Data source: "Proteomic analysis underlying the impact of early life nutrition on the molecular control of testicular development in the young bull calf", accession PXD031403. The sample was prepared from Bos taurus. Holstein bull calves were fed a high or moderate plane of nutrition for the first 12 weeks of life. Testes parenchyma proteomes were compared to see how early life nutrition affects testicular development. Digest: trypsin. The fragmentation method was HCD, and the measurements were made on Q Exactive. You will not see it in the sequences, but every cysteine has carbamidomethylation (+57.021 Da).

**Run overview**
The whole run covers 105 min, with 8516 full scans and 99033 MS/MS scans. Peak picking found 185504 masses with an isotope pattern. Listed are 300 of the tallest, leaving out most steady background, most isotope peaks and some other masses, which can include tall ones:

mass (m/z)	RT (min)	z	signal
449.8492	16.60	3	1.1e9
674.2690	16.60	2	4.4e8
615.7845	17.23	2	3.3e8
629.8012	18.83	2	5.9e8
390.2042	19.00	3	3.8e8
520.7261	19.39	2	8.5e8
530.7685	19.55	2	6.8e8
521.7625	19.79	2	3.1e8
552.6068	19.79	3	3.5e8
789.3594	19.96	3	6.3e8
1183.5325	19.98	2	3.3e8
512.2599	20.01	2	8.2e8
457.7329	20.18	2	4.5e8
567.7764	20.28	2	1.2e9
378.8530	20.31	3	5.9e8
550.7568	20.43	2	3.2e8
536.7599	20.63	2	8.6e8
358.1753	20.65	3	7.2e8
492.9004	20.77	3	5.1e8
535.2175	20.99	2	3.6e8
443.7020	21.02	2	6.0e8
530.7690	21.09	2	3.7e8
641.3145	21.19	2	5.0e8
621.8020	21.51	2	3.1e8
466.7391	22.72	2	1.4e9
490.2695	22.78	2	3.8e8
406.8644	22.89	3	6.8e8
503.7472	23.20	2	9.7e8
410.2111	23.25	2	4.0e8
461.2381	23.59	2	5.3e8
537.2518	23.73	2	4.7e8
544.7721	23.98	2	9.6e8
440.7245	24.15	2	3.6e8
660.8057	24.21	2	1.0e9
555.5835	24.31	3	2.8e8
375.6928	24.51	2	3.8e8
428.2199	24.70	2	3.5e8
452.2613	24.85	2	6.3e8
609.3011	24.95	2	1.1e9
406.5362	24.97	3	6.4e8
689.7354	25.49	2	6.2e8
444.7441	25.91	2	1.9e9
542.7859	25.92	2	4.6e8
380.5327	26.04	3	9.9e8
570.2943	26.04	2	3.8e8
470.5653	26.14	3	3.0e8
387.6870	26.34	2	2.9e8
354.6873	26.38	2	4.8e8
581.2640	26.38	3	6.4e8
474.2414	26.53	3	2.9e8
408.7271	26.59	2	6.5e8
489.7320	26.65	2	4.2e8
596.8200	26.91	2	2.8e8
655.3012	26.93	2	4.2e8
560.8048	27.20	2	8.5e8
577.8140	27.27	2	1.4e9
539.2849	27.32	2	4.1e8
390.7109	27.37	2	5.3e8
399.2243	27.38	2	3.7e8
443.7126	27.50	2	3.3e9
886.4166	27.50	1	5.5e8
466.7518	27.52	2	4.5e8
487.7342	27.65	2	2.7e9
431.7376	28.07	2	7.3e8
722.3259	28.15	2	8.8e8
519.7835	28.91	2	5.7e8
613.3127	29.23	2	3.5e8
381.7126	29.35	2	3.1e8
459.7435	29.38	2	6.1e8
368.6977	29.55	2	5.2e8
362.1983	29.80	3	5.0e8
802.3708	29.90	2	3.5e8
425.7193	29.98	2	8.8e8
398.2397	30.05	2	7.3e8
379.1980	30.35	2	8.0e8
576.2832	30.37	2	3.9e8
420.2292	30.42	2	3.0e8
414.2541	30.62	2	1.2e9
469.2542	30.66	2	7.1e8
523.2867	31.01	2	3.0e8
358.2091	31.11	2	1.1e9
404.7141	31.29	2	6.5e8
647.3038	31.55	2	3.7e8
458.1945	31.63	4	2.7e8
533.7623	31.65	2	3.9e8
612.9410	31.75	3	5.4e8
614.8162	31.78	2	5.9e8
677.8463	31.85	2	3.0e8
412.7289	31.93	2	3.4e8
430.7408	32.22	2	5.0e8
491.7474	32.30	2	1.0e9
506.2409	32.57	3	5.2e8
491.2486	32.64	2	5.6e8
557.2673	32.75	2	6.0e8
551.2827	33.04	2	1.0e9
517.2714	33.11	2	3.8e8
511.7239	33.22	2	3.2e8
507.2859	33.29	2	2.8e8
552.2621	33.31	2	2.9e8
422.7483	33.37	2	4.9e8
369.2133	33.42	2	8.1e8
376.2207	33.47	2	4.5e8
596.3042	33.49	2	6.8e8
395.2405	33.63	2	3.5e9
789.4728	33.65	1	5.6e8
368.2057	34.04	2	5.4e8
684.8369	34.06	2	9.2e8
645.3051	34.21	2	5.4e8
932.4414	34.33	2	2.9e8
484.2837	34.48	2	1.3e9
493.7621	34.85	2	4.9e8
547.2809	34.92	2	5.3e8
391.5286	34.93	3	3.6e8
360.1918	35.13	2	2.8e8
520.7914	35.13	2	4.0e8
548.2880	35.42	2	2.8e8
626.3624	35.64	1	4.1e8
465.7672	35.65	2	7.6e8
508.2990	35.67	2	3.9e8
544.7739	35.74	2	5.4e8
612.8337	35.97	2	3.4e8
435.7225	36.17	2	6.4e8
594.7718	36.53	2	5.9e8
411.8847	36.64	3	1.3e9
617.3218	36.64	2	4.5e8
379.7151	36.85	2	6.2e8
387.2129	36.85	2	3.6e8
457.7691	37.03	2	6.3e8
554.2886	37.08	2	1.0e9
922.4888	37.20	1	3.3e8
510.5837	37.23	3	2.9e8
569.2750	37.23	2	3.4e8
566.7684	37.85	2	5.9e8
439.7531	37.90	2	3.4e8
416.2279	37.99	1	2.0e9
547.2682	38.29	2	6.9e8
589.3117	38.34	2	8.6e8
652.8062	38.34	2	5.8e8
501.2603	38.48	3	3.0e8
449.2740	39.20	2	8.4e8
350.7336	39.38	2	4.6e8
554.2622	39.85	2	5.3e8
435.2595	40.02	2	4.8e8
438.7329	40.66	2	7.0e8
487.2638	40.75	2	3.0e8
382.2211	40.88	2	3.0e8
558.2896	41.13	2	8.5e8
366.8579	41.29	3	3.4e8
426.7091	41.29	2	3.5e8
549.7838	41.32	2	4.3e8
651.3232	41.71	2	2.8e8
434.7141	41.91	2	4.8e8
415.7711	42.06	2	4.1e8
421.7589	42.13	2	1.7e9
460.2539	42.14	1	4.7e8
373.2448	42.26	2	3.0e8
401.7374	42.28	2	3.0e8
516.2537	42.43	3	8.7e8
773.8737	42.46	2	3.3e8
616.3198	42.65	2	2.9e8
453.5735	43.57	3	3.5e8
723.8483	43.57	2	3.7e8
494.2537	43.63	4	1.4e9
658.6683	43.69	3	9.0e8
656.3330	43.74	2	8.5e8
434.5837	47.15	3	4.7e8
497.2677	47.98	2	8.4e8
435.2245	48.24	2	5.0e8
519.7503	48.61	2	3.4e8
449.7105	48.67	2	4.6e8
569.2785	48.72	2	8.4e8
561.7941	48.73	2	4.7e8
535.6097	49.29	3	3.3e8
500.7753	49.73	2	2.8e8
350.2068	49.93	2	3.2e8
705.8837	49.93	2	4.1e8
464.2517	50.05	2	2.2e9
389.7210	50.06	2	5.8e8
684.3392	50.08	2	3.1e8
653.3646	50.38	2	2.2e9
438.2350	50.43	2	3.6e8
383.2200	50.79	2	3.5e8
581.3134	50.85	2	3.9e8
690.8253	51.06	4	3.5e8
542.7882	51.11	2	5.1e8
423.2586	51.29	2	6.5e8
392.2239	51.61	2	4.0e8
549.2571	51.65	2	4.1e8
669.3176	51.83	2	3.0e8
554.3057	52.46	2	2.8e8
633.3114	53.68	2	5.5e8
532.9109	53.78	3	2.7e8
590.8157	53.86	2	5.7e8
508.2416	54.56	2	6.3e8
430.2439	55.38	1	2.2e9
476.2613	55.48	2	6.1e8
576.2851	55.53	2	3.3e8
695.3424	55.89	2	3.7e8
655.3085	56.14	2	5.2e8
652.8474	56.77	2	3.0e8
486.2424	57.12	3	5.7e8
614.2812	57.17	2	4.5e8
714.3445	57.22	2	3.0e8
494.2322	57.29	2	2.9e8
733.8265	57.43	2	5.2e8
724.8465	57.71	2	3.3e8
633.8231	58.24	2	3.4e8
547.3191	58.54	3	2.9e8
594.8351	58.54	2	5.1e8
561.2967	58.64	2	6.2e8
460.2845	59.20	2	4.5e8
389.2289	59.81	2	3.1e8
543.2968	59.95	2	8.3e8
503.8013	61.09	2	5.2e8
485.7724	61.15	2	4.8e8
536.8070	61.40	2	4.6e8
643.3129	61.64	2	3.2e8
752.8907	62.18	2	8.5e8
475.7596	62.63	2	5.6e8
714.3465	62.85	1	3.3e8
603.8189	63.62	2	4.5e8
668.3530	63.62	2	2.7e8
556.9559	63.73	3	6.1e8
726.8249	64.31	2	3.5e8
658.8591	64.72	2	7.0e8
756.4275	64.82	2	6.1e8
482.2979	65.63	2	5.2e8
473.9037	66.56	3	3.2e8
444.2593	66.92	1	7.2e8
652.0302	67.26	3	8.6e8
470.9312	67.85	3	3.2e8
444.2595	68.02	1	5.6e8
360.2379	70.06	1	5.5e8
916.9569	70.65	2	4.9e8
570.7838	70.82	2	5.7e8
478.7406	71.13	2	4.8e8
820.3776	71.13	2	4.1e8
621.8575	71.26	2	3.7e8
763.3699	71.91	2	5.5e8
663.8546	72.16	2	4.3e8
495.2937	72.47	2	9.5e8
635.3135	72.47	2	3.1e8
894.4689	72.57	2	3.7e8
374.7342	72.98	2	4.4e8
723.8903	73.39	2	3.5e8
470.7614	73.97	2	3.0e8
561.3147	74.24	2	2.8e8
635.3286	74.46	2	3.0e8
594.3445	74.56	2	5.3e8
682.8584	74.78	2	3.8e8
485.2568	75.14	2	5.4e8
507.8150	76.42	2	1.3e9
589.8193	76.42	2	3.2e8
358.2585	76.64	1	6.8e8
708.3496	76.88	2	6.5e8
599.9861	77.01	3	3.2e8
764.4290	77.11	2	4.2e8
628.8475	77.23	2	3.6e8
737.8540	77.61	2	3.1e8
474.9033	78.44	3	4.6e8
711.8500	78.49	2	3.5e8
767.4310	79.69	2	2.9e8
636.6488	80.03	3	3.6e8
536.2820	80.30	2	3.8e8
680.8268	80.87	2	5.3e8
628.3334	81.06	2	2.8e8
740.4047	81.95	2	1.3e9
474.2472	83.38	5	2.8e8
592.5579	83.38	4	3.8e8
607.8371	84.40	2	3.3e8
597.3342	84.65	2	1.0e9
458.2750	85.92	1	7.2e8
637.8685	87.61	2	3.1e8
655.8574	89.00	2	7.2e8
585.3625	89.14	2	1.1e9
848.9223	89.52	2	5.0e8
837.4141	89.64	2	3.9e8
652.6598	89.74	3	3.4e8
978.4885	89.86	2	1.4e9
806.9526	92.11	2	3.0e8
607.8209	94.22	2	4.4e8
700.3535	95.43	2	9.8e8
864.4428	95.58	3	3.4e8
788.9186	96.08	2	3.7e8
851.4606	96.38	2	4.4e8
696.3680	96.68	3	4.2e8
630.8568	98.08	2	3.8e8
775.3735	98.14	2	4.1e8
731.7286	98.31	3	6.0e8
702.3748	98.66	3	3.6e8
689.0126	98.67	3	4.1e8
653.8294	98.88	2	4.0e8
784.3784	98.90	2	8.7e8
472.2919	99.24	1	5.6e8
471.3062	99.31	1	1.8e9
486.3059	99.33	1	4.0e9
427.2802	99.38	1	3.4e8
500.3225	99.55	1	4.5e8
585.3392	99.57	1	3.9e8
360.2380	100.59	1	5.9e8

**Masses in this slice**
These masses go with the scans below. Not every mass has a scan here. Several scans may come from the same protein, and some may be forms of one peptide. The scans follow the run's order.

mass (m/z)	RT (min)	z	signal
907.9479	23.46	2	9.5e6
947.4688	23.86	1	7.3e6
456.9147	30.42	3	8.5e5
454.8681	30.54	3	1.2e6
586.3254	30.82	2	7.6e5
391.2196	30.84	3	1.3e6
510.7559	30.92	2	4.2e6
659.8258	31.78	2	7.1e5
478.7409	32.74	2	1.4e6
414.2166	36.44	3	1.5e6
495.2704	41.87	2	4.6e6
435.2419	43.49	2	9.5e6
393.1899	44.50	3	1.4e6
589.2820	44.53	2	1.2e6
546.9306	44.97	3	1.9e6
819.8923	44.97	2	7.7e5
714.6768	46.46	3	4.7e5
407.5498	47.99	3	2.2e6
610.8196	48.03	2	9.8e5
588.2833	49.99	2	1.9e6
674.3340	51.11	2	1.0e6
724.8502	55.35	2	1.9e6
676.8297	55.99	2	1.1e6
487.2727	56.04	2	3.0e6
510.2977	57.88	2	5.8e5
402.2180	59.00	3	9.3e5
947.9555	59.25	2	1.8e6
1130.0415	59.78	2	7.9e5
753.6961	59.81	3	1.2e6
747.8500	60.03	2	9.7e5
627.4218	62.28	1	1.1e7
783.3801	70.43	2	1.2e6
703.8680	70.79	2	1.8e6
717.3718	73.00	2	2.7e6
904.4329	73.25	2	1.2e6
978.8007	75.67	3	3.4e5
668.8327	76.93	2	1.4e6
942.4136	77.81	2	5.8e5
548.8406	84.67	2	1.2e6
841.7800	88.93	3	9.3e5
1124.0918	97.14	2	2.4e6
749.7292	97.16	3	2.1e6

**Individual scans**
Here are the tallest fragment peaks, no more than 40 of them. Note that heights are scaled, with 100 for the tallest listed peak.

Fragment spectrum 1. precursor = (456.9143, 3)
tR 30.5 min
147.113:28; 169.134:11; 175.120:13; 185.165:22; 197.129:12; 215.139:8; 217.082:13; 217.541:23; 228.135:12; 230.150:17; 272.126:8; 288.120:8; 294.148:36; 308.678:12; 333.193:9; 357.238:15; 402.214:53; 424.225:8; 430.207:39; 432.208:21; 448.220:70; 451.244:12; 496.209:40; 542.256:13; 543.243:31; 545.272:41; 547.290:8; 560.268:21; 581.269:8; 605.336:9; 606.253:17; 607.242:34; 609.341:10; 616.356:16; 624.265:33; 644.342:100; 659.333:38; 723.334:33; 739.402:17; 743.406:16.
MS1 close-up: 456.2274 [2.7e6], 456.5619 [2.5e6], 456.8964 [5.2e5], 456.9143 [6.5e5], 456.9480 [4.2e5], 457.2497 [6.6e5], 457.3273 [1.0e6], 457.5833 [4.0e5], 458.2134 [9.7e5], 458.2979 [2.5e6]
Sequence: KCEVVHDGILAK
ID confidence: tentative
From: Nesprin-2 (SYNE2, F1MF78), if the peptide is right
Assigned peaks: {"y1": 147.113, "precursor-NH3³⁺": 451.244, "y6": 616.356}

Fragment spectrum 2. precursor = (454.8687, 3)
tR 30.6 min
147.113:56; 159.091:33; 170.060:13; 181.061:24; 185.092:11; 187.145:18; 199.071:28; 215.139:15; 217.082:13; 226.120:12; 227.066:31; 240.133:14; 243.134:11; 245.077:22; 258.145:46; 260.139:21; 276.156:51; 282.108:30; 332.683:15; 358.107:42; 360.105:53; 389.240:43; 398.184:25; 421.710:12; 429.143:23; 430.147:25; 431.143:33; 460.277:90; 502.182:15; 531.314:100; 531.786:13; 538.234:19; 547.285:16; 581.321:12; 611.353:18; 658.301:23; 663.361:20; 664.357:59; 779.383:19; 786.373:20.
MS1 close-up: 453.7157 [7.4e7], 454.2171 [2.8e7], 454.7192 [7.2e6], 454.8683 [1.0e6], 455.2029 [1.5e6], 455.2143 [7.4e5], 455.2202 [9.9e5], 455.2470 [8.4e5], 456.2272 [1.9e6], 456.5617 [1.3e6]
Sequence: TWPQYCQHDK
ID confidence: tentative
From: Nesprin-2 (SYNE2, F1MF78), if the peptide is right
Assigned peaks: {"y1": 147.113, "imm. W": 159.091, "a2": 260.139, "y8²⁺": 538.234, "b5-H2O": 658.301}

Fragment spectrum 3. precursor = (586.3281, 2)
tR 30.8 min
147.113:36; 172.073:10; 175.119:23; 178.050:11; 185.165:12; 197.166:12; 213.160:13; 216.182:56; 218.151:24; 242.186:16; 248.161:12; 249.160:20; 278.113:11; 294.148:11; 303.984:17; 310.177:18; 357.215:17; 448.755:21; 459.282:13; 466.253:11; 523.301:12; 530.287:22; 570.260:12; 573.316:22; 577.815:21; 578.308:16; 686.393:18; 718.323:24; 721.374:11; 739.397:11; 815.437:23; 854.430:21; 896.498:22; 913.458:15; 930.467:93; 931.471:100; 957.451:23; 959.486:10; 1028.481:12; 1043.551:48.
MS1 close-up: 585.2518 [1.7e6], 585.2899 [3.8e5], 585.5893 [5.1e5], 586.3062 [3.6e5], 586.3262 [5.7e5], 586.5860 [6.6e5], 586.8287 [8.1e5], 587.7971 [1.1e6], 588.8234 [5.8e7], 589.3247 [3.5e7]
Sequence: KIDEINNGLR
ID confidence: firm
From: Nesprin-2 (SYNE2, F1MF78)
Assigned peaks: {"y1": 175.119, "b2": 242.186, "b3": 357.215, "y5": 573.316, "precursor-NH3²⁺": 577.815, "y6": 686.393, "y7": 815.437, "y8": 930.467, "y8 13C": 931.471, "y9": 1043.551}

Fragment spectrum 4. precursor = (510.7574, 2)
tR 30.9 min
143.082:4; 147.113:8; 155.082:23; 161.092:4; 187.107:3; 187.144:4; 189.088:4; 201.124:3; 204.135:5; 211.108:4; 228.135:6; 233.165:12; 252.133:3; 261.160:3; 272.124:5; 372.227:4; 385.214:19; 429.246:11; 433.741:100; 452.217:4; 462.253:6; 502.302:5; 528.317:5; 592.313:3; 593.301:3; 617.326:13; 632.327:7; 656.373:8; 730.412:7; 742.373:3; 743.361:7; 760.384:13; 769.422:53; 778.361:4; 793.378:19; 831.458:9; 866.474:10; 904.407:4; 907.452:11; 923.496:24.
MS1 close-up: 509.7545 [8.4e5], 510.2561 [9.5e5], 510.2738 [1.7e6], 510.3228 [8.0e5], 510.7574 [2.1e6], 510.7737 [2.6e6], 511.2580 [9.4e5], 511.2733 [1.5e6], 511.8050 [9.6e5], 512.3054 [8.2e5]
Sequence: VQAEMDSIK
ID confidence: good
From: Nesprin-2 (SYNE2, F1MF78)
Assigned peaks: {"y1": 147.113, "b2-NH3": 211.108, "b2": 228.135, "y8-H2O²⁺": 452.217, "y4": 462.253, "y5": 593.301, "y7": 793.378, "y8-NH3": 904.407}

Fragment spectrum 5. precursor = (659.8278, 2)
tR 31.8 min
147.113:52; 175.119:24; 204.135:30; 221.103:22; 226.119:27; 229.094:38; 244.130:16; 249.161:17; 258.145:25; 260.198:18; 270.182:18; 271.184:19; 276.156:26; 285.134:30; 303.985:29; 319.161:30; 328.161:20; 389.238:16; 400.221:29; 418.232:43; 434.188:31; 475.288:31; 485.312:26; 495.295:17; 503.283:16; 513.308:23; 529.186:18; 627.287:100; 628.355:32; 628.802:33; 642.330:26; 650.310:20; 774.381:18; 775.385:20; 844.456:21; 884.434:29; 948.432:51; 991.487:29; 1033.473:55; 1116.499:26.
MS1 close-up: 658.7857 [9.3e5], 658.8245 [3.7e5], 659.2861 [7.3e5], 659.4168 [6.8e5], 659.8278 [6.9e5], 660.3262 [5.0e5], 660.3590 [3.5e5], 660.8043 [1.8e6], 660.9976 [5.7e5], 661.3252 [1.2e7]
Sequence: NNVM(ox)NQVNELK
ID confidence: firm
From: Nesprin-2 (SYNE2, F1MF78)
Assigned peaks: {"y1": 147.113, "b2": 229.094, "y2": 260.198, "b3": 328.161, "y3": 389.238, "y4": 503.283, "y7": 844.456, "y8": 991.487}

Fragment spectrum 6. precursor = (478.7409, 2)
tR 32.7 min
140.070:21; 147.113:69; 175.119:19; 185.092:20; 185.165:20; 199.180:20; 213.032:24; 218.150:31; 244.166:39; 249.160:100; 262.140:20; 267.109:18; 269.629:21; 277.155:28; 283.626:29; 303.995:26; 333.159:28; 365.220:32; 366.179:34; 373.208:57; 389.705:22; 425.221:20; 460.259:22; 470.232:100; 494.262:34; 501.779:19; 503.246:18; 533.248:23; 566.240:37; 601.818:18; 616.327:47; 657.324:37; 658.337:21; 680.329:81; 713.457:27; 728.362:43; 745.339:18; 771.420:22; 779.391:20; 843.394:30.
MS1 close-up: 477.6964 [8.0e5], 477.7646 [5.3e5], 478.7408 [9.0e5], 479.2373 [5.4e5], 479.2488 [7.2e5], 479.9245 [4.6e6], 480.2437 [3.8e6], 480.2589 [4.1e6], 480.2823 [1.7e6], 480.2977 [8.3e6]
Sequence: LYLAM(ox)SDK
ID confidence: firm
From: Nesprin-2 (SYNE2, F1MF78)
Assigned peaks: {"y1": 147.113, "a2": 249.160, "y2": 262.140, "b2": 277.155, "precursor-NH3²⁺": 470.232, "y5-CH4SO": 503.246, "y6-CH4SO": 616.327, "y6": 680.329, "y7-CH4SO": 779.391, "y7": 843.394}
Further peaks fit a co-eluting peptide: QTAYEFAK [z=2] - y2 218.150, y3 365.220, y4 494.262, y5 657.324, y6 728.362

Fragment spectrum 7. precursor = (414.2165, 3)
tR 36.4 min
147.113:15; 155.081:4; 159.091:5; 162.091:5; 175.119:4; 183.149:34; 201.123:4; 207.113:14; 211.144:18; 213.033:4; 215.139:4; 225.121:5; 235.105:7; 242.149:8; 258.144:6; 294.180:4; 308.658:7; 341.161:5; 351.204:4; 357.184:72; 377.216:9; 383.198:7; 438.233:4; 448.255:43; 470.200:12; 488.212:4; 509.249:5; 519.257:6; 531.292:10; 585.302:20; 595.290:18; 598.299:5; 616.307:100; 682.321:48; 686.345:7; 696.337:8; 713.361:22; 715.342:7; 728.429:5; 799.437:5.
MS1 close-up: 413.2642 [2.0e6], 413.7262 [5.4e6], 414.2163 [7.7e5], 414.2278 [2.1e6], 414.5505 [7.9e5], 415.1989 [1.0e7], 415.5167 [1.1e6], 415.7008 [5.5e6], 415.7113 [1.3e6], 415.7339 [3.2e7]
Sequence: CEVVHDGILAK
ID confidence: tentative
From: Nesprin-2 (SYNE2, F1MF78), if the peptide is right
Assigned peaks: {"y1": 147.113, "y2-NH3": 201.123, "y7²⁺": 377.216, "b4-H2O": 470.200, "b4": 488.212}
Further peaks fit a co-eluting peptide: FSM(ox)PGFK [z=2] - y2 294.180, y3 351.204, y4 448.255, y5 595.290, y6 682.321

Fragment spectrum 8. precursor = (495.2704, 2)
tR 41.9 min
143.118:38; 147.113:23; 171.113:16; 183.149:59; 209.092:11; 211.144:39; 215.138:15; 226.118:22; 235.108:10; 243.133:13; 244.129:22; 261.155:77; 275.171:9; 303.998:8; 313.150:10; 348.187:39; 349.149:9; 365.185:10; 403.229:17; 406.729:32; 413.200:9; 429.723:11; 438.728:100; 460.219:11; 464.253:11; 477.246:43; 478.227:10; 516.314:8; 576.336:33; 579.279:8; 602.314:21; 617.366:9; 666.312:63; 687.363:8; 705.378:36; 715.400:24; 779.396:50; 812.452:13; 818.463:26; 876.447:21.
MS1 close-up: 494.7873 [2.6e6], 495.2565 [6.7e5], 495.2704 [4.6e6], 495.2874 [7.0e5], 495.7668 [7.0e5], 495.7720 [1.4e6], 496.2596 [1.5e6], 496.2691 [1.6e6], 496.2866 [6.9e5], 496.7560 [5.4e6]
Sequence: LPLSDVAM(ox)K
ID confidence: firm
From: Nesprin-2 (SYNE2, F1MF78)
Assigned peaks: {"y1": 147.113, "a2": 183.149, "b2": 211.144, "y3": 365.185, "y8-CH4SO²⁺": 406.729, "PLSD internal": 413.200, "y8-H2O²⁺": 429.723, "y8²⁺": 438.728, "y4": 464.253, "y5": 579.279, "y6-CH4SO": 602.314, "y6": 666.312, "y7-CH4SO": 715.400, "y7": 779.396, "y8-CH4SO": 812.452, "y8": 876.447}

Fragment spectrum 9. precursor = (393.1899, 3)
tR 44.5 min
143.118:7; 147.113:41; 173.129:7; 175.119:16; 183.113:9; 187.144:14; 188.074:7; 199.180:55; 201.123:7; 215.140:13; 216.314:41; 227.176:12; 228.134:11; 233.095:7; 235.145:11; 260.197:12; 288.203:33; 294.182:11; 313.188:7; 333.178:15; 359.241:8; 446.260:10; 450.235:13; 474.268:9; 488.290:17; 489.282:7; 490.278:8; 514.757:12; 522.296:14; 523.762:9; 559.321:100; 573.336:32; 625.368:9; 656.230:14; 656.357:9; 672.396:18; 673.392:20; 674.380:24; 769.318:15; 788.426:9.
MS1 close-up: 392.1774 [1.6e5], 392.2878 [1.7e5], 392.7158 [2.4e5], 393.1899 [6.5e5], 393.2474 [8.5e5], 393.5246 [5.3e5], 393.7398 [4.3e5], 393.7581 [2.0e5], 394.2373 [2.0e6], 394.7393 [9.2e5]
Sequence: MEEYHDLLK
ID confidence: firm
From: Nesprin-2 (SYNE2, F1MF78)
Assigned peaks: {"y1": 147.113, "y3²⁺": 187.144, "a2": 233.095, "y2": 260.197, "y5²⁺": 313.188, "y7-H2O²⁺": 450.235, "y8-H2O²⁺": 514.757, "y8²⁺": 523.762, "y5": 625.368, "y6": 788.426}

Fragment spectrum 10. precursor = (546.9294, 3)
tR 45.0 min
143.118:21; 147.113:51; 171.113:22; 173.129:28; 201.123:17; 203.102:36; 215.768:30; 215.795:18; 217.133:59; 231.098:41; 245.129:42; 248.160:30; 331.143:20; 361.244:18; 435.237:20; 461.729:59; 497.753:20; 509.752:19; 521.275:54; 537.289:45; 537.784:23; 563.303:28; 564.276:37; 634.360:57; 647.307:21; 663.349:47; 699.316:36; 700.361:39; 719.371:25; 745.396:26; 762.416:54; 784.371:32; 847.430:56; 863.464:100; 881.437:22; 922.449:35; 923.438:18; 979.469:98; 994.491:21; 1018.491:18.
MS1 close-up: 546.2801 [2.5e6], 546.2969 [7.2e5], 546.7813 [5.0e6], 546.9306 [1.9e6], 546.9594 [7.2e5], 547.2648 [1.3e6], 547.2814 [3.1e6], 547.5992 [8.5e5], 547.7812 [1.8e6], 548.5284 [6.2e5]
Sequence: AGLDYTHSYQNEIK
ID confidence: good
From: Nesprin-2 (SYNE2, F1MF78)
Assigned peaks: {"y1": 147.113, "y8²⁺": 509.752, "y11²⁺": 699.316, "y13²⁺": 784.371, "y7": 881.437, "y8": 1018.491}
Further peaks fit a co-eluting peptide: LGCQICLTK [z=2] - b2 171.113, y2 248.160, b3 331.143, y3 361.244, y4 521.275, y5 634.360, y6 762.416, y7 922.449, y8 979.469

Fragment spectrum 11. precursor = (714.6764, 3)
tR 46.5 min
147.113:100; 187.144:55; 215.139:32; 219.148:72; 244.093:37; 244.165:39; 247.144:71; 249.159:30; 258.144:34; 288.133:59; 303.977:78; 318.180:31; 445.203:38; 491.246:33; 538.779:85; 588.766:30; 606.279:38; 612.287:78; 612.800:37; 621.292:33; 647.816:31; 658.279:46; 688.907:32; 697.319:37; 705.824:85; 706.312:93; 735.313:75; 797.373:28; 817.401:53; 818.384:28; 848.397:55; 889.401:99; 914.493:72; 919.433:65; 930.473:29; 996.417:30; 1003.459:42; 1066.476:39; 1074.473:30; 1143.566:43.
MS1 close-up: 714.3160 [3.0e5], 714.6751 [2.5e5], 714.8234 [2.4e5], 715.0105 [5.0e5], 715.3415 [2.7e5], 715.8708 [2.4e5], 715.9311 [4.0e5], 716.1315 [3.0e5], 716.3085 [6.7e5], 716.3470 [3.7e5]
Sequence: TLSHHASTLQM(ox)ALEDSEQK
ID confidence: good
From: Nesprin-2 (SYNE2, F1MF78)
Assigned peaks: {"y1": 147.113, "a2": 187.144, "b2": 215.139, "y2-NH3": 258.144, "y4": 491.246, "b10²⁺": 538.779, "y10-H2O²⁺": 588.766, "y5": 606.279, "b11²⁺": 612.287, "b12²⁺": 647.816, "y6": 735.313, "b8-H2O": 817.401, "y7": 848.397, "y8": 919.433, "b9-H2O": 930.473, "y9": 1066.476}

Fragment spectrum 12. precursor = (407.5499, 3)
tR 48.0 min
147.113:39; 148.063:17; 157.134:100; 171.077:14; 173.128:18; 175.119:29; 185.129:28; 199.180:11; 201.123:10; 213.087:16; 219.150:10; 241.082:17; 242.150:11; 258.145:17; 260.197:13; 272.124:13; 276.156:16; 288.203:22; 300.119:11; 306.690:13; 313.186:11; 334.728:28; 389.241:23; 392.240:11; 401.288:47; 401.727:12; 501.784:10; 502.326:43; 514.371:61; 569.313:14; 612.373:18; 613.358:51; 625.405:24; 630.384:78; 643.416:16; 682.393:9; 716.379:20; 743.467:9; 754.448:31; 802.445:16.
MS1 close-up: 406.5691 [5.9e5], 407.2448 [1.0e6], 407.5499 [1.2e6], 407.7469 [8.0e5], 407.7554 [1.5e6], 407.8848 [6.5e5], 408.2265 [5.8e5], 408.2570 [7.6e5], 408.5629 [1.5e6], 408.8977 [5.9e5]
Sequence: AM(ox)SLYHEIIK
ID confidence: good
From: Nesprin-2 (SYNE2, F1MF78)
Assigned peaks: {"y1": 147.113, "y2": 260.197, "y6²⁺": 401.727, "y8²⁺": 501.784, "y4": 502.326, "y6": 802.445}

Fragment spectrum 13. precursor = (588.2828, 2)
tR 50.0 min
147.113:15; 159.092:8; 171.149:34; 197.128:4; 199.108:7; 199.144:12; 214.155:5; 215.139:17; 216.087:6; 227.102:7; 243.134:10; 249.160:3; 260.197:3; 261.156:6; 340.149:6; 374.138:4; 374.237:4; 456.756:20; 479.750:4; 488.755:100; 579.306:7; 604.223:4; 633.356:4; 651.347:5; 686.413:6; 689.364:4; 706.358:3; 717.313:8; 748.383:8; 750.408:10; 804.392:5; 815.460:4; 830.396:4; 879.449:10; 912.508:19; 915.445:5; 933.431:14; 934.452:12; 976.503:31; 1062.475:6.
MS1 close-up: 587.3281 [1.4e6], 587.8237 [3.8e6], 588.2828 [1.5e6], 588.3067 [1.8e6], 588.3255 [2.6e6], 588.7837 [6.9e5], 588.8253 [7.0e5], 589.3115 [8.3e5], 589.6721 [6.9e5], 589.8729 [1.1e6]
Sequence: LEEDWEINK
ID confidence: firm
From: Nesprin-2 (SYNE2, F1MF78)
Assigned peaks: {"y1": 147.113, "imm. W": 159.092, "a2": 215.139, "b2": 243.134, "y2": 261.156, "y3": 374.237, "y5": 689.364, "y6": 804.392, "y7": 933.431, "y8": 1062.475}
Further peaks fit a co-eluting peptide: VVPEM(ox)TELLK [z=2] - b2 199.144, y2 260.197, y6 750.408, y7 879.449, b8 915.445, y8 976.503

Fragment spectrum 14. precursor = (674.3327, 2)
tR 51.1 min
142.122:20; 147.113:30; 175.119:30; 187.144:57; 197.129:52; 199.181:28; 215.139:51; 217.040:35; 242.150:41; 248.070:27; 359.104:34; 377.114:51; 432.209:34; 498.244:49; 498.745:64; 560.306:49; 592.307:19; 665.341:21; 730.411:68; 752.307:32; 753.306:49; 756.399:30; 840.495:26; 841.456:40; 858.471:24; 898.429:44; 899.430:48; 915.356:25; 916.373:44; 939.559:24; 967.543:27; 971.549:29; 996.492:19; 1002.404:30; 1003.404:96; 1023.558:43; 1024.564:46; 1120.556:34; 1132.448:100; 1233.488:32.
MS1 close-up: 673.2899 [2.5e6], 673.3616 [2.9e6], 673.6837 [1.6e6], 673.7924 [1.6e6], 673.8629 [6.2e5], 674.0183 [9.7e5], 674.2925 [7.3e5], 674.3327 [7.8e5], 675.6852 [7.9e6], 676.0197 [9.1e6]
Sequence: CSELQGIGLNEK
ID confidence: firm
From: Nesprin-2 (SYNE2, F1MF78)
Assigned peaks: {"y1": 147.113, "b2": 248.070, "b3-H2O": 359.104, "b3": 377.114, "y5": 560.306, "y7": 730.411, "y8": 858.471, "y9": 971.549}

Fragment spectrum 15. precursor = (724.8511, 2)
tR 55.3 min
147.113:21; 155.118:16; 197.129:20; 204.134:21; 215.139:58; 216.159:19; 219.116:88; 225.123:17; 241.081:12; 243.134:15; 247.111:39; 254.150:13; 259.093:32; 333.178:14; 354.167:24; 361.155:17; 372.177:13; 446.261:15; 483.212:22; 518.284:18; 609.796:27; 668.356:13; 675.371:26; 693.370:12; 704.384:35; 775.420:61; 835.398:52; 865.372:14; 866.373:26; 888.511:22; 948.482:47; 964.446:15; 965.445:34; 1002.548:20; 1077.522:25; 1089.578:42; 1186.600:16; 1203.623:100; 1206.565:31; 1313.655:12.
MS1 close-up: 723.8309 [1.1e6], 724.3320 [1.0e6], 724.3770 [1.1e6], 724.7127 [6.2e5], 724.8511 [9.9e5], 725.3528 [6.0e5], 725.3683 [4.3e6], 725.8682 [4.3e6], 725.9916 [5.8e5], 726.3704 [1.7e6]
Sequence: EIEELCTQLEGK
ID confidence: firm
From: Nesprin-2 (SYNE2, F1MF78)
Assigned peaks: {"y1": 147.113, "y2": 204.134, "a2": 215.139, "b2-H2O": 225.123, "b2": 243.134, "y3": 333.178, "b3-H2O": 354.167, "b3": 372.177, "y4": 446.261, "b4-H2O": 483.212, "y6": 675.371, "y7": 835.398, "y8": 948.482, "y9": 1077.522, "y10": 1206.565}

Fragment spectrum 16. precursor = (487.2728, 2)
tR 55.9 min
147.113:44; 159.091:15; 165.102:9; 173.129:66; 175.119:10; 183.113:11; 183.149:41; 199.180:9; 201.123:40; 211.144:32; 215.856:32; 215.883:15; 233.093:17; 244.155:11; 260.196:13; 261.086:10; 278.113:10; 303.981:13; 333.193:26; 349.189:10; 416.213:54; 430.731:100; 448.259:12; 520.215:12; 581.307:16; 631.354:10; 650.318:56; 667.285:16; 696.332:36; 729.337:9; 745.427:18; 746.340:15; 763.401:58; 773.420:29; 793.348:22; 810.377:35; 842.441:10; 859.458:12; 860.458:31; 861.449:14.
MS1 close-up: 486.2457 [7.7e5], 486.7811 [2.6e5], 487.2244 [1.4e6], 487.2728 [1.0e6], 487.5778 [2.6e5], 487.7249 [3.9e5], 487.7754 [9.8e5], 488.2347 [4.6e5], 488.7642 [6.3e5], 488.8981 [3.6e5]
Compared with scan 8, the neutral mass is about 16.00 Da lighter. Recurring here: scan 8's b2 and y1. Moved by the same mass: that scan's y3 to 349.189, y4 to 448.259, y6 to 650.318, y7 to 763.401, y8 to 860.458.
Sequence: LPLSDVAMK
ID confidence: firm
From: Nesprin-2 (SYNE2, F1MF78)
Assigned peaks: {"y1": 147.113, "a2": 183.149, "b2": 211.144, "y3": 349.189, "y8²⁺": 430.731, "y4": 448.259, "y6": 650.318, "y7": 763.401, "y8-H2O": 842.441, "y8": 860.458}

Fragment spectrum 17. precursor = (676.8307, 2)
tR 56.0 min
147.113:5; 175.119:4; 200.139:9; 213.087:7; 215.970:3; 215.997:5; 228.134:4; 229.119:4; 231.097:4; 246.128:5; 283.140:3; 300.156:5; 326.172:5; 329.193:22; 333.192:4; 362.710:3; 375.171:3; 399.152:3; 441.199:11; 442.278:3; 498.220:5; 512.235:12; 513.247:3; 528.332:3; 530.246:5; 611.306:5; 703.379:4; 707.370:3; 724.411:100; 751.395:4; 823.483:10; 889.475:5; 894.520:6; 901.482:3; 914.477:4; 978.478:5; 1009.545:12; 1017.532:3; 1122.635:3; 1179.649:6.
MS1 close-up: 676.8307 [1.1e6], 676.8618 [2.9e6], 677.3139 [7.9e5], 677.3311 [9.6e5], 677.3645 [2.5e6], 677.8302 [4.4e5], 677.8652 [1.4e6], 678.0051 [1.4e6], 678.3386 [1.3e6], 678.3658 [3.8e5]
Sequence: TSM(ox)QSVLQEWK
ID confidence: good
From: Nesprin-2 (SYNE2, F1MF78)
Assigned peaks: {"y1": 147.113, "y2": 333.192, "y5": 703.379, "y7": 889.475, "y8": 1017.532}
Further peaks fit a co-eluting peptide: ETIDAVPNAIPGR [z=2] - y1 175.119, b2 231.097, y3 329.193, y4 442.278, b5 530.246, y7 724.411, y8 823.483, y9 894.520, y10 1009.545

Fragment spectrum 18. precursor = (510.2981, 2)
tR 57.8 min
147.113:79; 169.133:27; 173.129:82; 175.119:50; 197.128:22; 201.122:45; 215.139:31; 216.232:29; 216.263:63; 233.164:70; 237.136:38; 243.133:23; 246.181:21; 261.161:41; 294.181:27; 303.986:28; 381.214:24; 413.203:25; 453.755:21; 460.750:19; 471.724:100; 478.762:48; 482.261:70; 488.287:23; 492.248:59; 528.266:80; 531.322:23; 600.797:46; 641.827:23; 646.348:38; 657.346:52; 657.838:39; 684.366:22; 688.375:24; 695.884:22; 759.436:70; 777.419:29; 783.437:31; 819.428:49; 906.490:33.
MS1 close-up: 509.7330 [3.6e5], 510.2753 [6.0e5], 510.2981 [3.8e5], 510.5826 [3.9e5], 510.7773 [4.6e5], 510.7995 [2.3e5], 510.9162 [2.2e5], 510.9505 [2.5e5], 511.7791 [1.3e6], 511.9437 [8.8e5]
Sequence: LFLDDRLK
ID confidence: firm
From: Nesprin-2 (SYNE2, F1MF78)
Assigned peaks: {"y1": 147.113, "a2": 233.164, "b2": 261.161, "y7²⁺": 453.755, "y4": 531.322, "y5": 646.348, "y6": 759.436, "y7": 906.490}

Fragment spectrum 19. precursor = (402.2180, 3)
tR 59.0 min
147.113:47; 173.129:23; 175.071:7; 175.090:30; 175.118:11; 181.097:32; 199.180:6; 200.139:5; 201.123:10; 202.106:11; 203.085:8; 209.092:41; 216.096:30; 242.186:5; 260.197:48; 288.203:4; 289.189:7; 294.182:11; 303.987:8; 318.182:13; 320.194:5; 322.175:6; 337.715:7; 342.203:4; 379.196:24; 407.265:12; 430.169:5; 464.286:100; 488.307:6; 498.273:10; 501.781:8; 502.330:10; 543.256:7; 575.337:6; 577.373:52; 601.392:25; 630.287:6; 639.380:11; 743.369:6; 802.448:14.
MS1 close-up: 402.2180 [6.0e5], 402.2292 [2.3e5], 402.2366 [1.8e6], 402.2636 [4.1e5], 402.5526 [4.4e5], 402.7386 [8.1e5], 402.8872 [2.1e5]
Compared with scan 12, the neutral mass is about 16.00 Da lighter. The peaks in common include scan 12's y1, y2, y4, y6 and y8²⁺.
Sequence: AMSLYHEIIK
ID confidence: firm
From: Nesprin-2 (SYNE2, F1MF78)
Assigned peaks: {"y1": 147.113, "a2": 175.090, "b2": 203.085, "y2-H2O": 242.186, "y2": 260.197, "y5²⁺": 320.194, "YHE internal": 430.169, "y8²⁺": 501.781, "y4": 502.330, "LYHE internal": 543.256, "y5": 639.380, "y6": 802.448}

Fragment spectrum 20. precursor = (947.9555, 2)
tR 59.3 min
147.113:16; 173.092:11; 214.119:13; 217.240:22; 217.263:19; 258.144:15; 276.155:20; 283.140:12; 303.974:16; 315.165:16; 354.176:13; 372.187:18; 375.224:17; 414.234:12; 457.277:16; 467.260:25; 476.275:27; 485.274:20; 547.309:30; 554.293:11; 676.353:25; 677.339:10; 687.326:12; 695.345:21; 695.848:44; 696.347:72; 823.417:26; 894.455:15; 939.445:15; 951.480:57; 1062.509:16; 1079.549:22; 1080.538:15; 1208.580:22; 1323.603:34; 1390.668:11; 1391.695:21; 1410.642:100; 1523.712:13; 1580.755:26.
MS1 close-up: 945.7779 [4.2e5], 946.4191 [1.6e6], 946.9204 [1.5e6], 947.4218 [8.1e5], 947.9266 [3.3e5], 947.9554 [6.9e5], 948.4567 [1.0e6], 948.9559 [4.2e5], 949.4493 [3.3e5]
Sequence: AAATGLSDEQGAFEATVEK
ID confidence: firm
From: Nesprin-2 (SYNE2, F1MF78)
Assigned peaks: {"y1": 147.113, "AT internal": 173.092, "b3": 214.119, "y2-H2O": 258.144, "y2": 276.155, "b4": 315.165, "b5-H2O": 354.176, "b5": 372.187, "y3": 375.224, "a6": 457.277, "b6-H2O": 467.260, "y4": 476.275, "b6": 485.274, "y5": 547.309, "b7-H2O": 554.293, "y6": 676.353, "b8": 687.326, "y7": 823.417, "y8": 894.455, "precursor-NH3²⁺": 939.445, "y9": 951.480, "y10-NH3": 1062.509, "y10": 1079.549, "y11": 1208.580, "y12": 1323.603, "y13": 1410.642, "y14": 1523.712, "y15": 1580.755}

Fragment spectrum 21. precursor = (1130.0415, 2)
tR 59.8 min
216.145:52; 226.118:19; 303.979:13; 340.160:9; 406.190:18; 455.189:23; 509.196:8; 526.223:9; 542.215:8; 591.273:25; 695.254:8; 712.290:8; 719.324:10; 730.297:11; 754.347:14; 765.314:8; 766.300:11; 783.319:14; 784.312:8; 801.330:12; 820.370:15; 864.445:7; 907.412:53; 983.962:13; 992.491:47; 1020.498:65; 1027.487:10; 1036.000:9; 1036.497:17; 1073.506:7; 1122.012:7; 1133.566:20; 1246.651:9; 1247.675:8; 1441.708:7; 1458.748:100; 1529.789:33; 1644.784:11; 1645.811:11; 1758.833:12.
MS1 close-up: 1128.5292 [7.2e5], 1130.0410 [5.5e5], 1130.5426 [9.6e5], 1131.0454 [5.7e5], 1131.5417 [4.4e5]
Sequence: TSSPQNDAPDLILSTQGQSGDK
ID confidence: firm
From: Nesprin-2 (SYNE2, F1MF78)
Assigned peaks: {"PQ internal": 226.118, "PQN internal": 340.160, "y4": 406.190, "PQND internal": 455.189, "PQNDA internal": 526.223, "y6": 591.273, "b7-H2O": 712.290, "y7": 719.324, "b7": 730.297, "b8-H2O": 783.319, "b8-NH3": 784.312, "b8": 801.330, "y8": 820.370, "y9": 907.412, "y19-NH3²⁺": 983.962, "y19²⁺": 992.491, "y10": 1020.498, "y20-NH3²⁺": 1027.487, "y20²⁺": 1036.000, "y20²⁺ 13C": 1036.497, "y11": 1133.566, "y12": 1246.651, "y14-NH3": 1441.708, "y14": 1458.748, "y15": 1529.789, "y16": 1644.784, "y17": 1758.833}

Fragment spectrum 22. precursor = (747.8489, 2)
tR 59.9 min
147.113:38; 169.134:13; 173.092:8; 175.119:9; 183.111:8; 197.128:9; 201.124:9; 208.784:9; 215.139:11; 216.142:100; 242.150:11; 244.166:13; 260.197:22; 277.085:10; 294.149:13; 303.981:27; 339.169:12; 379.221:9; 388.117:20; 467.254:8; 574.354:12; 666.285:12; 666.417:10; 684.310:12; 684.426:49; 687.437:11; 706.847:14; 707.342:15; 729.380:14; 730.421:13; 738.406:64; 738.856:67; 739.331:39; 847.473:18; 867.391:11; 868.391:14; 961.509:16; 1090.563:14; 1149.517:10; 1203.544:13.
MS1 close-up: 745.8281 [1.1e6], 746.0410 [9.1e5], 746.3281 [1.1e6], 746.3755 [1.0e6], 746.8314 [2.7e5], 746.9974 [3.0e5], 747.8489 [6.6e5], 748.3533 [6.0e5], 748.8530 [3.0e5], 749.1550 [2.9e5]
Sequence: QEM(ox)ENCLNSILK
ID confidence: firm
From: Nesprin-2 (SYNE2, F1MF78)
Assigned peaks: {"y1": 147.113, "y2": 260.197, "b3-NH3": 388.117, "y5": 574.354, "y6": 687.437, "precursor-H2O²⁺": 738.856, "precursor-NH3²⁺": 739.331, "y7": 847.473, "y8": 961.509, "y9": 1090.563}

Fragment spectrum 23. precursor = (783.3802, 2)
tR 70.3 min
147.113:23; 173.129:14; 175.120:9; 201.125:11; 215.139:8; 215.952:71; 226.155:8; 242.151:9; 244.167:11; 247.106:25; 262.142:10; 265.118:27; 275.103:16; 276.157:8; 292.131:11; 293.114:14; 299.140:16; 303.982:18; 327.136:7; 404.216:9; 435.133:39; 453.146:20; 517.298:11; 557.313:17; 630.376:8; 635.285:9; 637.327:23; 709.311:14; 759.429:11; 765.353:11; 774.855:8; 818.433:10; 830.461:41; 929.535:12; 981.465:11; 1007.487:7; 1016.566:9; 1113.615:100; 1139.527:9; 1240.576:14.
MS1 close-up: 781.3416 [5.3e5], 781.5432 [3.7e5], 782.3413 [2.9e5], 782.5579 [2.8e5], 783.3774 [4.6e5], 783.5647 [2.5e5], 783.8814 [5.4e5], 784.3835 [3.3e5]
Sequence: EYCPSVAEIIQEK
ID confidence: firm
From: Nesprin-2 (SYNE2, F1MF78)
Assigned peaks: {"y1": 147.113, "IQ internal": 242.151, "a2": 265.118, "b2-H2O": 275.103, "y2": 276.157, "b2": 293.114, "y3": 404.216, "b3-H2O": 435.133, "b3": 453.146, "y4": 517.298, "y10²⁺": 557.313, "y5": 630.376, "y11²⁺": 637.327, "y6": 759.429, "y7": 830.461, "y8": 929.535, "y9": 1016.566, "y10": 1113.615}

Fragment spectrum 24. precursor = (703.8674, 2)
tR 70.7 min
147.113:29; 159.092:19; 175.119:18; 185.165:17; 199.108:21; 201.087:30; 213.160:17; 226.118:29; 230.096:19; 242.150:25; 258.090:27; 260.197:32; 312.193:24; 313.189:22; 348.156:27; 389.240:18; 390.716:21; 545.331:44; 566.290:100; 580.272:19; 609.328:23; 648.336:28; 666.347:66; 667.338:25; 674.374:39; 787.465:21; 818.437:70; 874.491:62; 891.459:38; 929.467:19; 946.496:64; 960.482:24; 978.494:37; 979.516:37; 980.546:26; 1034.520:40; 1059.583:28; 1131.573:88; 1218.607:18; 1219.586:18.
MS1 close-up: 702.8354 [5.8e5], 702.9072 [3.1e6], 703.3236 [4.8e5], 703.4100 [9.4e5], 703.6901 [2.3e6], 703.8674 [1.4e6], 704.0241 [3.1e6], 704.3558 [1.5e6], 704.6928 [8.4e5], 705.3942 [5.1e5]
Sequence: EAFLQNSTLLDR
ID confidence: good
From: Nesprin-2 (SYNE2, F1MF78)
Assigned peaks: {"y1": 175.119, "b2": 201.087, "b3": 348.156, "y7": 818.437, "y8-NH3": 929.467, "y8": 946.496, "y9": 1059.583}

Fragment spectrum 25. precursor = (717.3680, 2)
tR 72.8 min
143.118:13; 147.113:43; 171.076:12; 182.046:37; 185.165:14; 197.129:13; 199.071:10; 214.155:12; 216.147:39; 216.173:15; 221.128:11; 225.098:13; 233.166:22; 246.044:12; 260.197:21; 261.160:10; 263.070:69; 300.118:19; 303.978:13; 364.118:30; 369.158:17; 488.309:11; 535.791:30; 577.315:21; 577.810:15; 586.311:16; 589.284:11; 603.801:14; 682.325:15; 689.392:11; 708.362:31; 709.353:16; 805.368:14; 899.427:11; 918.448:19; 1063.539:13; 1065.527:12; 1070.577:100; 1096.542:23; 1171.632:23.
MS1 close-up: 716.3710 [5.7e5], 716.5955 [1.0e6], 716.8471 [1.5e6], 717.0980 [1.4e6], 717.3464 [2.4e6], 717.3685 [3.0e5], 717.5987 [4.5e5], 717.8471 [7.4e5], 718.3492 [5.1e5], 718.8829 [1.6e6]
Sequence: QLECTLQDLVSK
ID confidence: good
From: Nesprin-2 (SYNE2, F1MF78)
Assigned peaks: {"y1": 147.113, "a2": 214.155, "y6": 689.392, "precursor-H2O²⁺": 708.362, "y9": 1063.539}

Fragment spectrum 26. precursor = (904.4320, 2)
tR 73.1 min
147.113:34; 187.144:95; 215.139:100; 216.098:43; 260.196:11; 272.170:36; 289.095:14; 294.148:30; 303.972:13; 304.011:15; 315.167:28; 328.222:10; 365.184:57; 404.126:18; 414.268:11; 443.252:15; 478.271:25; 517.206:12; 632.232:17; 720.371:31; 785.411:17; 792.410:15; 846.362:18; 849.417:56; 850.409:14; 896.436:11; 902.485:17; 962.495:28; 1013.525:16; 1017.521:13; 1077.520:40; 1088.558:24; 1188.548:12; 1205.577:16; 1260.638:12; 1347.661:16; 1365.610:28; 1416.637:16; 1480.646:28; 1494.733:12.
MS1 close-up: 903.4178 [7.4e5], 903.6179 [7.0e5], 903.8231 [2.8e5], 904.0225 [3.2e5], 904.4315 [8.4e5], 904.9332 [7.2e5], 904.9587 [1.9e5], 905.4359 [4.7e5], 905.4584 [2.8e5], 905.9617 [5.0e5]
Sequence: TLLDCQDIENQLAM(ox)K
ID confidence: firm
From: Nesprin-2 (SYNE2, F1MF78)
Assigned peaks: {"y1": 147.113, "a2": 187.144, "b2": 215.139, "CQ internal": 289.095, "y2": 294.148, "b3": 328.222, "y3": 365.184, "DCQ internal": 404.126, "y4-CH4SO": 414.268, "b4": 443.252, "y4": 478.271, "LDCQ internal": 517.206, "y6": 720.371, "y7-CH4SO": 785.411, "b7": 846.362, "y7": 849.417, "y8": 962.495, "y9-CH4SO": 1013.525, "y9": 1077.520, "y10-NH3": 1188.548, "y10": 1205.577, "y11": 1365.610, "y12-CH4SO": 1416.637, "y12": 1480.646}

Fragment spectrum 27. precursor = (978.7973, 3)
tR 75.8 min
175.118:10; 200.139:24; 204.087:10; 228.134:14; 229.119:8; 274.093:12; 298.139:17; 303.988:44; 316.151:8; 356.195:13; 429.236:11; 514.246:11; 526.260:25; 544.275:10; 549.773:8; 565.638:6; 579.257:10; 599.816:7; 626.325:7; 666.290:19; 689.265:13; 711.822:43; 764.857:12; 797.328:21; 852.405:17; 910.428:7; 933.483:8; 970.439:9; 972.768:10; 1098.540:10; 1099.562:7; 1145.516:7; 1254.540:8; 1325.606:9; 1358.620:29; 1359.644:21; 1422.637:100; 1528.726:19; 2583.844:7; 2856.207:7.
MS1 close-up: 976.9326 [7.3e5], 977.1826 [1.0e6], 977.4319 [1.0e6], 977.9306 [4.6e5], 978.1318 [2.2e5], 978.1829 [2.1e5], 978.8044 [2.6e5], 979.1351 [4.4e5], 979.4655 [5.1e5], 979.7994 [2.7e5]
Sequence: NIQSTPESLGAVESVPASQEIMSM(ox)QER
ID confidence: good
From: Nesprin-2 (SYNE2, F1MF78)
Assigned peaks: {"y1": 175.118, "a2": 200.139, "b2": 228.134, "VE internal": 229.119, "VES-H2O internal": 298.139, "VES internal": 316.151, "b3": 356.195, "b5-H2O": 526.260, "b5": 544.275, "y4": 579.257, "y5": 666.290, "y12²⁺": 711.822, "y6": 797.328, "y7": 910.428, "b11": 1098.540, "y10": 1254.540, "y11": 1325.606, "y12": 1422.637}

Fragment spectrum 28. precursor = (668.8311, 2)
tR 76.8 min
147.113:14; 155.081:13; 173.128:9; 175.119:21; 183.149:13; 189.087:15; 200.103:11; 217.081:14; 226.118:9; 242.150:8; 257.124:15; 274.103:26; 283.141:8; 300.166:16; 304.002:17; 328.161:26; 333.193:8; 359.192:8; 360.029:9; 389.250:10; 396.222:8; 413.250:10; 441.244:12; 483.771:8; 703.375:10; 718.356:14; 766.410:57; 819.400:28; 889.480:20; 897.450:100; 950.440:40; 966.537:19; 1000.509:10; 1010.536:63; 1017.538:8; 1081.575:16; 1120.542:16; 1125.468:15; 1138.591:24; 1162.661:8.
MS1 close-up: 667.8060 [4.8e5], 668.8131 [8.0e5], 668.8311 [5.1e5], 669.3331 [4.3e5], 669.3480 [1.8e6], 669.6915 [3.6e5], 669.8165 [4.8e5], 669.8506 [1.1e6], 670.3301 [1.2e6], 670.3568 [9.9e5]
Against scan 17, this peptide measures about 16.00 Da lighter. The peaks in common include scan 17's y1, y2, y5, y7 and y8.
Sequence: TSMQSVLQEWK
ID confidence: good
From: Nesprin-2 (SYNE2, F1MF78)
Assigned peaks: {"y1": 147.113, "b2": 189.087, "y2": 333.193, "y5": 703.375, "y7": 889.480, "y8-NH3": 1000.509, "y8": 1017.538}
Further peaks fit a co-eluting peptide: SEGIMTWELDR [z=2] - y1 175.119, b2 217.081, b3 274.103, y5 718.356, y6 819.400, y7 950.440, y9 1120.542

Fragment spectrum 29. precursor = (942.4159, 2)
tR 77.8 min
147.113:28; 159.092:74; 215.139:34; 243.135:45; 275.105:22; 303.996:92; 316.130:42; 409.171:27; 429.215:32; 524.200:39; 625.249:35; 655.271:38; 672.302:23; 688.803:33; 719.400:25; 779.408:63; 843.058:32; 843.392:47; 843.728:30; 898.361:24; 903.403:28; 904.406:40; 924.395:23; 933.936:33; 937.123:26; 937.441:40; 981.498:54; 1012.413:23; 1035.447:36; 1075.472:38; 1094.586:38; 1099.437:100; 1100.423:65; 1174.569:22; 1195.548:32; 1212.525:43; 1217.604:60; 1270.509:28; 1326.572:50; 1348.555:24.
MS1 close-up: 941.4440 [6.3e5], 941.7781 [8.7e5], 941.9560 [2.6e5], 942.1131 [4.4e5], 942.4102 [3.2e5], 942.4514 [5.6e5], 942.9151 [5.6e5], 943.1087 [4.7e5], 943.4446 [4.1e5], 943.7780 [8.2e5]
Sequence: IEWENLSNCLTDM(ox)DK
ID confidence: firm
From: Nesprin-2 (SYNE2, F1MF78)
Assigned peaks: {"y1": 147.113, "imm. W": 159.092, "a2": 215.139, "b2": 243.135, "y3": 409.171, "b3": 429.215, "y4": 524.200, "y5": 625.249, "b5-NH3": 655.271, "b5": 672.302, "y7": 898.361, "y8": 1012.413, "y9-CH4SO": 1035.447, "y9": 1099.437, "y10": 1212.525, "y11": 1326.572}

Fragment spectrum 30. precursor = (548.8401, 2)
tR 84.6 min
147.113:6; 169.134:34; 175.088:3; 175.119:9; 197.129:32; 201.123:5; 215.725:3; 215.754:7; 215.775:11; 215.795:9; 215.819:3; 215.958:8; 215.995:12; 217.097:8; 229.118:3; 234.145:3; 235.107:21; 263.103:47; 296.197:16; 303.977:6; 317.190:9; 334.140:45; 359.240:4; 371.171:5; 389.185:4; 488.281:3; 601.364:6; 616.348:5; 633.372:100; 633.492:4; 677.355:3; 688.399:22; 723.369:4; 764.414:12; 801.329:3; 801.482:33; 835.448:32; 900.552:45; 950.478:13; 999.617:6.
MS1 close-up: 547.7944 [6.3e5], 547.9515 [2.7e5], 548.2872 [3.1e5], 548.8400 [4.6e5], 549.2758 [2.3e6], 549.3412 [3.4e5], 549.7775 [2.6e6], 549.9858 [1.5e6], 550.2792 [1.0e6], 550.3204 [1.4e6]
Sequence: PVVLSLEALR
ID confidence: firm
From: Nesprin-2 (SYNE2, F1MF78)
Assigned peaks: {"a2": 169.134, "y1": 175.119, "b2": 197.129, "b3": 296.197, "y3": 359.240, "y4": 488.281, "y5": 601.364, "y6": 688.399, "y7": 801.482, "y8": 900.552, "y9": 999.617}

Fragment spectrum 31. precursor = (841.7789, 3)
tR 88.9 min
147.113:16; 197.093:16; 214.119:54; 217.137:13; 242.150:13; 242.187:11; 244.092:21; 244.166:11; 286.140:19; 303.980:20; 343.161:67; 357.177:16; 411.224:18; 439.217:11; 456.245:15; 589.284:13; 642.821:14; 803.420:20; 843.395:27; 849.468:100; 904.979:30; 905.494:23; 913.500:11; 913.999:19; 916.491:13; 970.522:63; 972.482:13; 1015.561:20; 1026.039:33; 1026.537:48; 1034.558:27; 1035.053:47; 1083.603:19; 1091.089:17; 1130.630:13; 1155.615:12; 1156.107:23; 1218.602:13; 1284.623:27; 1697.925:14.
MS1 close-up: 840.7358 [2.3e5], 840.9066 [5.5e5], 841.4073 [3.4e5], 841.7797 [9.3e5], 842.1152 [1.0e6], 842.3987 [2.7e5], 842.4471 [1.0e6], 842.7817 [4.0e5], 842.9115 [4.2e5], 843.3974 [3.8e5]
Sequence: VNELQNQPLELDVMLRNEQLK
ID confidence: good
From: Nesprin-2 (SYNE2, F1MF78)
Assigned peaks: {"y1": 147.113, "b2-NH3": 197.093, "b2": 214.119, "LQ internal": 242.150, "y2-H2O": 242.187, "NE internal": 244.092, "b3": 343.161, "NEL internal": 357.177, "b4-NH3": 439.217, "b4": 456.245, "y14²⁺": 849.468, "y15-NH3²⁺": 904.979, "y15²⁺": 913.500, "y15²⁺ 13C": 913.999, "y16²⁺": 970.522, "y17-NH3²⁺": 1026.039, "y17-NH3²⁺ 13C": 1026.537, "y18²⁺": 1091.089, "y9": 1130.630, "y19²⁺": 1155.615, "y19²⁺ 13C": 1156.107, "y14": 1697.925}

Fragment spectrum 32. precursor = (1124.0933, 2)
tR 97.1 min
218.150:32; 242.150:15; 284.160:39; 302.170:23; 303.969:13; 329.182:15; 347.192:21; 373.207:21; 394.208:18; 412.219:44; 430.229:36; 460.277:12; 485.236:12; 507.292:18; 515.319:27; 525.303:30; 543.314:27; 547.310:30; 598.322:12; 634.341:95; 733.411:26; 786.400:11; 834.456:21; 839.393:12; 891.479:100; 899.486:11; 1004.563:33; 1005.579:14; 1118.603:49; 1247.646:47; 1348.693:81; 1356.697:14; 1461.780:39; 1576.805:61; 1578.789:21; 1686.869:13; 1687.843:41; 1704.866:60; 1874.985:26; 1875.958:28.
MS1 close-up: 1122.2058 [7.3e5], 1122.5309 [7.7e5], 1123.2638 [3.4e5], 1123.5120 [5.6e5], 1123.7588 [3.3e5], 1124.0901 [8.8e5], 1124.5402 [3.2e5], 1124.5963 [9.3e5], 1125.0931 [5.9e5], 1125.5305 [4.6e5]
Sequence: STIAGIQDLTENLGTVSSLEAK
ID confidence: firm
From: Nesprin-2 (SYNE2, F1MF78)
Assigned peaks: {"y2": 218.150, "IQ internal": 242.150, "b3-H2O": 284.160, "b3": 302.170, "y3-H2O": 329.182, "y3": 347.192, "b4": 373.207, "b5-H2O": 412.219, "b5": 430.229, "y4": 460.277, "a6": 515.319, "b6-H2O": 525.303, "b6": 543.314, "y5": 547.310, "y6": 634.341, "y7": 733.411, "b8": 786.400, "y8": 834.456, "y9": 891.479, "b9": 899.486, "y10": 1004.563, "y11": 1118.603, "y12": 1247.646, "y13": 1348.693, "b13": 1356.697, "y14": 1461.780, "y15": 1576.805, "y16-H2O": 1686.869, "y16-NH3": 1687.843, "y16": 1704.866, "y18": 1874.985}

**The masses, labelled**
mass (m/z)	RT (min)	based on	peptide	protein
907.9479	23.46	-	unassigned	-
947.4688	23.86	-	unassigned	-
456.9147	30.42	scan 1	KCEVVHDGILAK (uncertain)	SYNE2, if the peptide is right
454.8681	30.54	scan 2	TWPQYCQHDK (uncertain)	SYNE2, if the peptide is right
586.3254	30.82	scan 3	KIDEINNGLR	SYNE2
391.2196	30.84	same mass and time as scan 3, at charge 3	KIDEINNGLR	SYNE2
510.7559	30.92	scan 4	VQAEMDSIK	SYNE2
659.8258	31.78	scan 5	NNVM(ox)NQVNELK	SYNE2
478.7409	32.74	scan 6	LYLAM(ox)SDK	SYNE2
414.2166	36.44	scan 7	CEVVHDGILAK (uncertain)	SYNE2, if the peptide is right
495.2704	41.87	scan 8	LPLSDVAM(ox)K	SYNE2
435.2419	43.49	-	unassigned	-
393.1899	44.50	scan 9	MEEYHDLLK	SYNE2
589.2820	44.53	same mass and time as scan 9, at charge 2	MEEYHDLLK	SYNE2
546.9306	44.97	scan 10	AGLDYTHSYQNEIK	SYNE2
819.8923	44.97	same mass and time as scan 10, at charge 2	AGLDYTHSYQNEIK	SYNE2
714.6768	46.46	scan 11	TLSHHASTLQM(ox)ALEDSEQK	SYNE2
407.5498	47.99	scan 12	AM(ox)SLYHEIIK	SYNE2
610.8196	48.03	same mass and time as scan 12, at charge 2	AM(ox)SLYHEIIK	SYNE2
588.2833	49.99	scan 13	LEEDWEINK	SYNE2
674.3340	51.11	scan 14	CSELQGIGLNEK	SYNE2
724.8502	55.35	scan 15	EIEELCTQLEGK	SYNE2
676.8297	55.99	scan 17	TSM(ox)QSVLQEWK	SYNE2
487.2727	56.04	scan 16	LPLSDVAMK	SYNE2
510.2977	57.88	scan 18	LFLDDRLK	SYNE2
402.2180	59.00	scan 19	AMSLYHEIIK	SYNE2
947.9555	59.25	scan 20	AAATGLSDEQGAFEATVEK	SYNE2
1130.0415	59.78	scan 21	TSSPQNDAPDLILSTQGQSGDK	SYNE2
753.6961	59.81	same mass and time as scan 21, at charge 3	TSSPQNDAPDLILSTQGQSGDK	SYNE2
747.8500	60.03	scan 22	QEM(ox)ENCLNSILK	SYNE2
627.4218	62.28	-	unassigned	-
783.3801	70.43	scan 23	EYCPSVAEIIQEK	SYNE2
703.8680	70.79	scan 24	EAFLQNSTLLDR	SYNE2
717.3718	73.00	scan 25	QLECTLQDLVSK	SYNE2
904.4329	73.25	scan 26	TLLDCQDIENQLAM(ox)K	SYNE2
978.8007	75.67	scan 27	NIQSTPESLGAVESVPASQEIMSM(ox)QER	SYNE2
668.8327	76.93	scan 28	TSMQSVLQEWK	SYNE2
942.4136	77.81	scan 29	IEWENLSNCLTDM(ox)DK	SYNE2
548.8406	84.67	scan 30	PVVLSLEALR	SYNE2
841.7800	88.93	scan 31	VNELQNQPLELDVMLRNEQLK	SYNE2
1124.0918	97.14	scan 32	STIAGIQDLTENLGTVSSLEAK	SYNE2
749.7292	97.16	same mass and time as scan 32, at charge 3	STIAGIQDLTENLGTVSSLEAK	SYNE2

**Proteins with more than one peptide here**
- Scans 3, 4, 5, 6, 8, 9, 10, 11, 12, 13, 14, 15, 16, 17, 18, 19, 20, 21, 22, 23, 24, 25, 26, 27, 28, 29, 30, 31 and 32: 26 peptides of Nesprin-2 (SYNE2, F1MF78). These scans cover residues 2357-2368, 2405-2413, 2442-2474, 2585-2599, 2917-2924, 3100-3109, 3206-3214, 3312-3333, 3335-3346, 3544-3570, 3698-3707, 3794-3802, 3826-3844, 4218-4236, 4435-4456, 4583-4590, 4635-4648, 5213-5227, 5264-5285, 5310-5319, 5351-5363, 5449-5460, 5564-5572 and 5592-5603 of its 6920 residues. Scans 1, 2 and 7 may belong here too.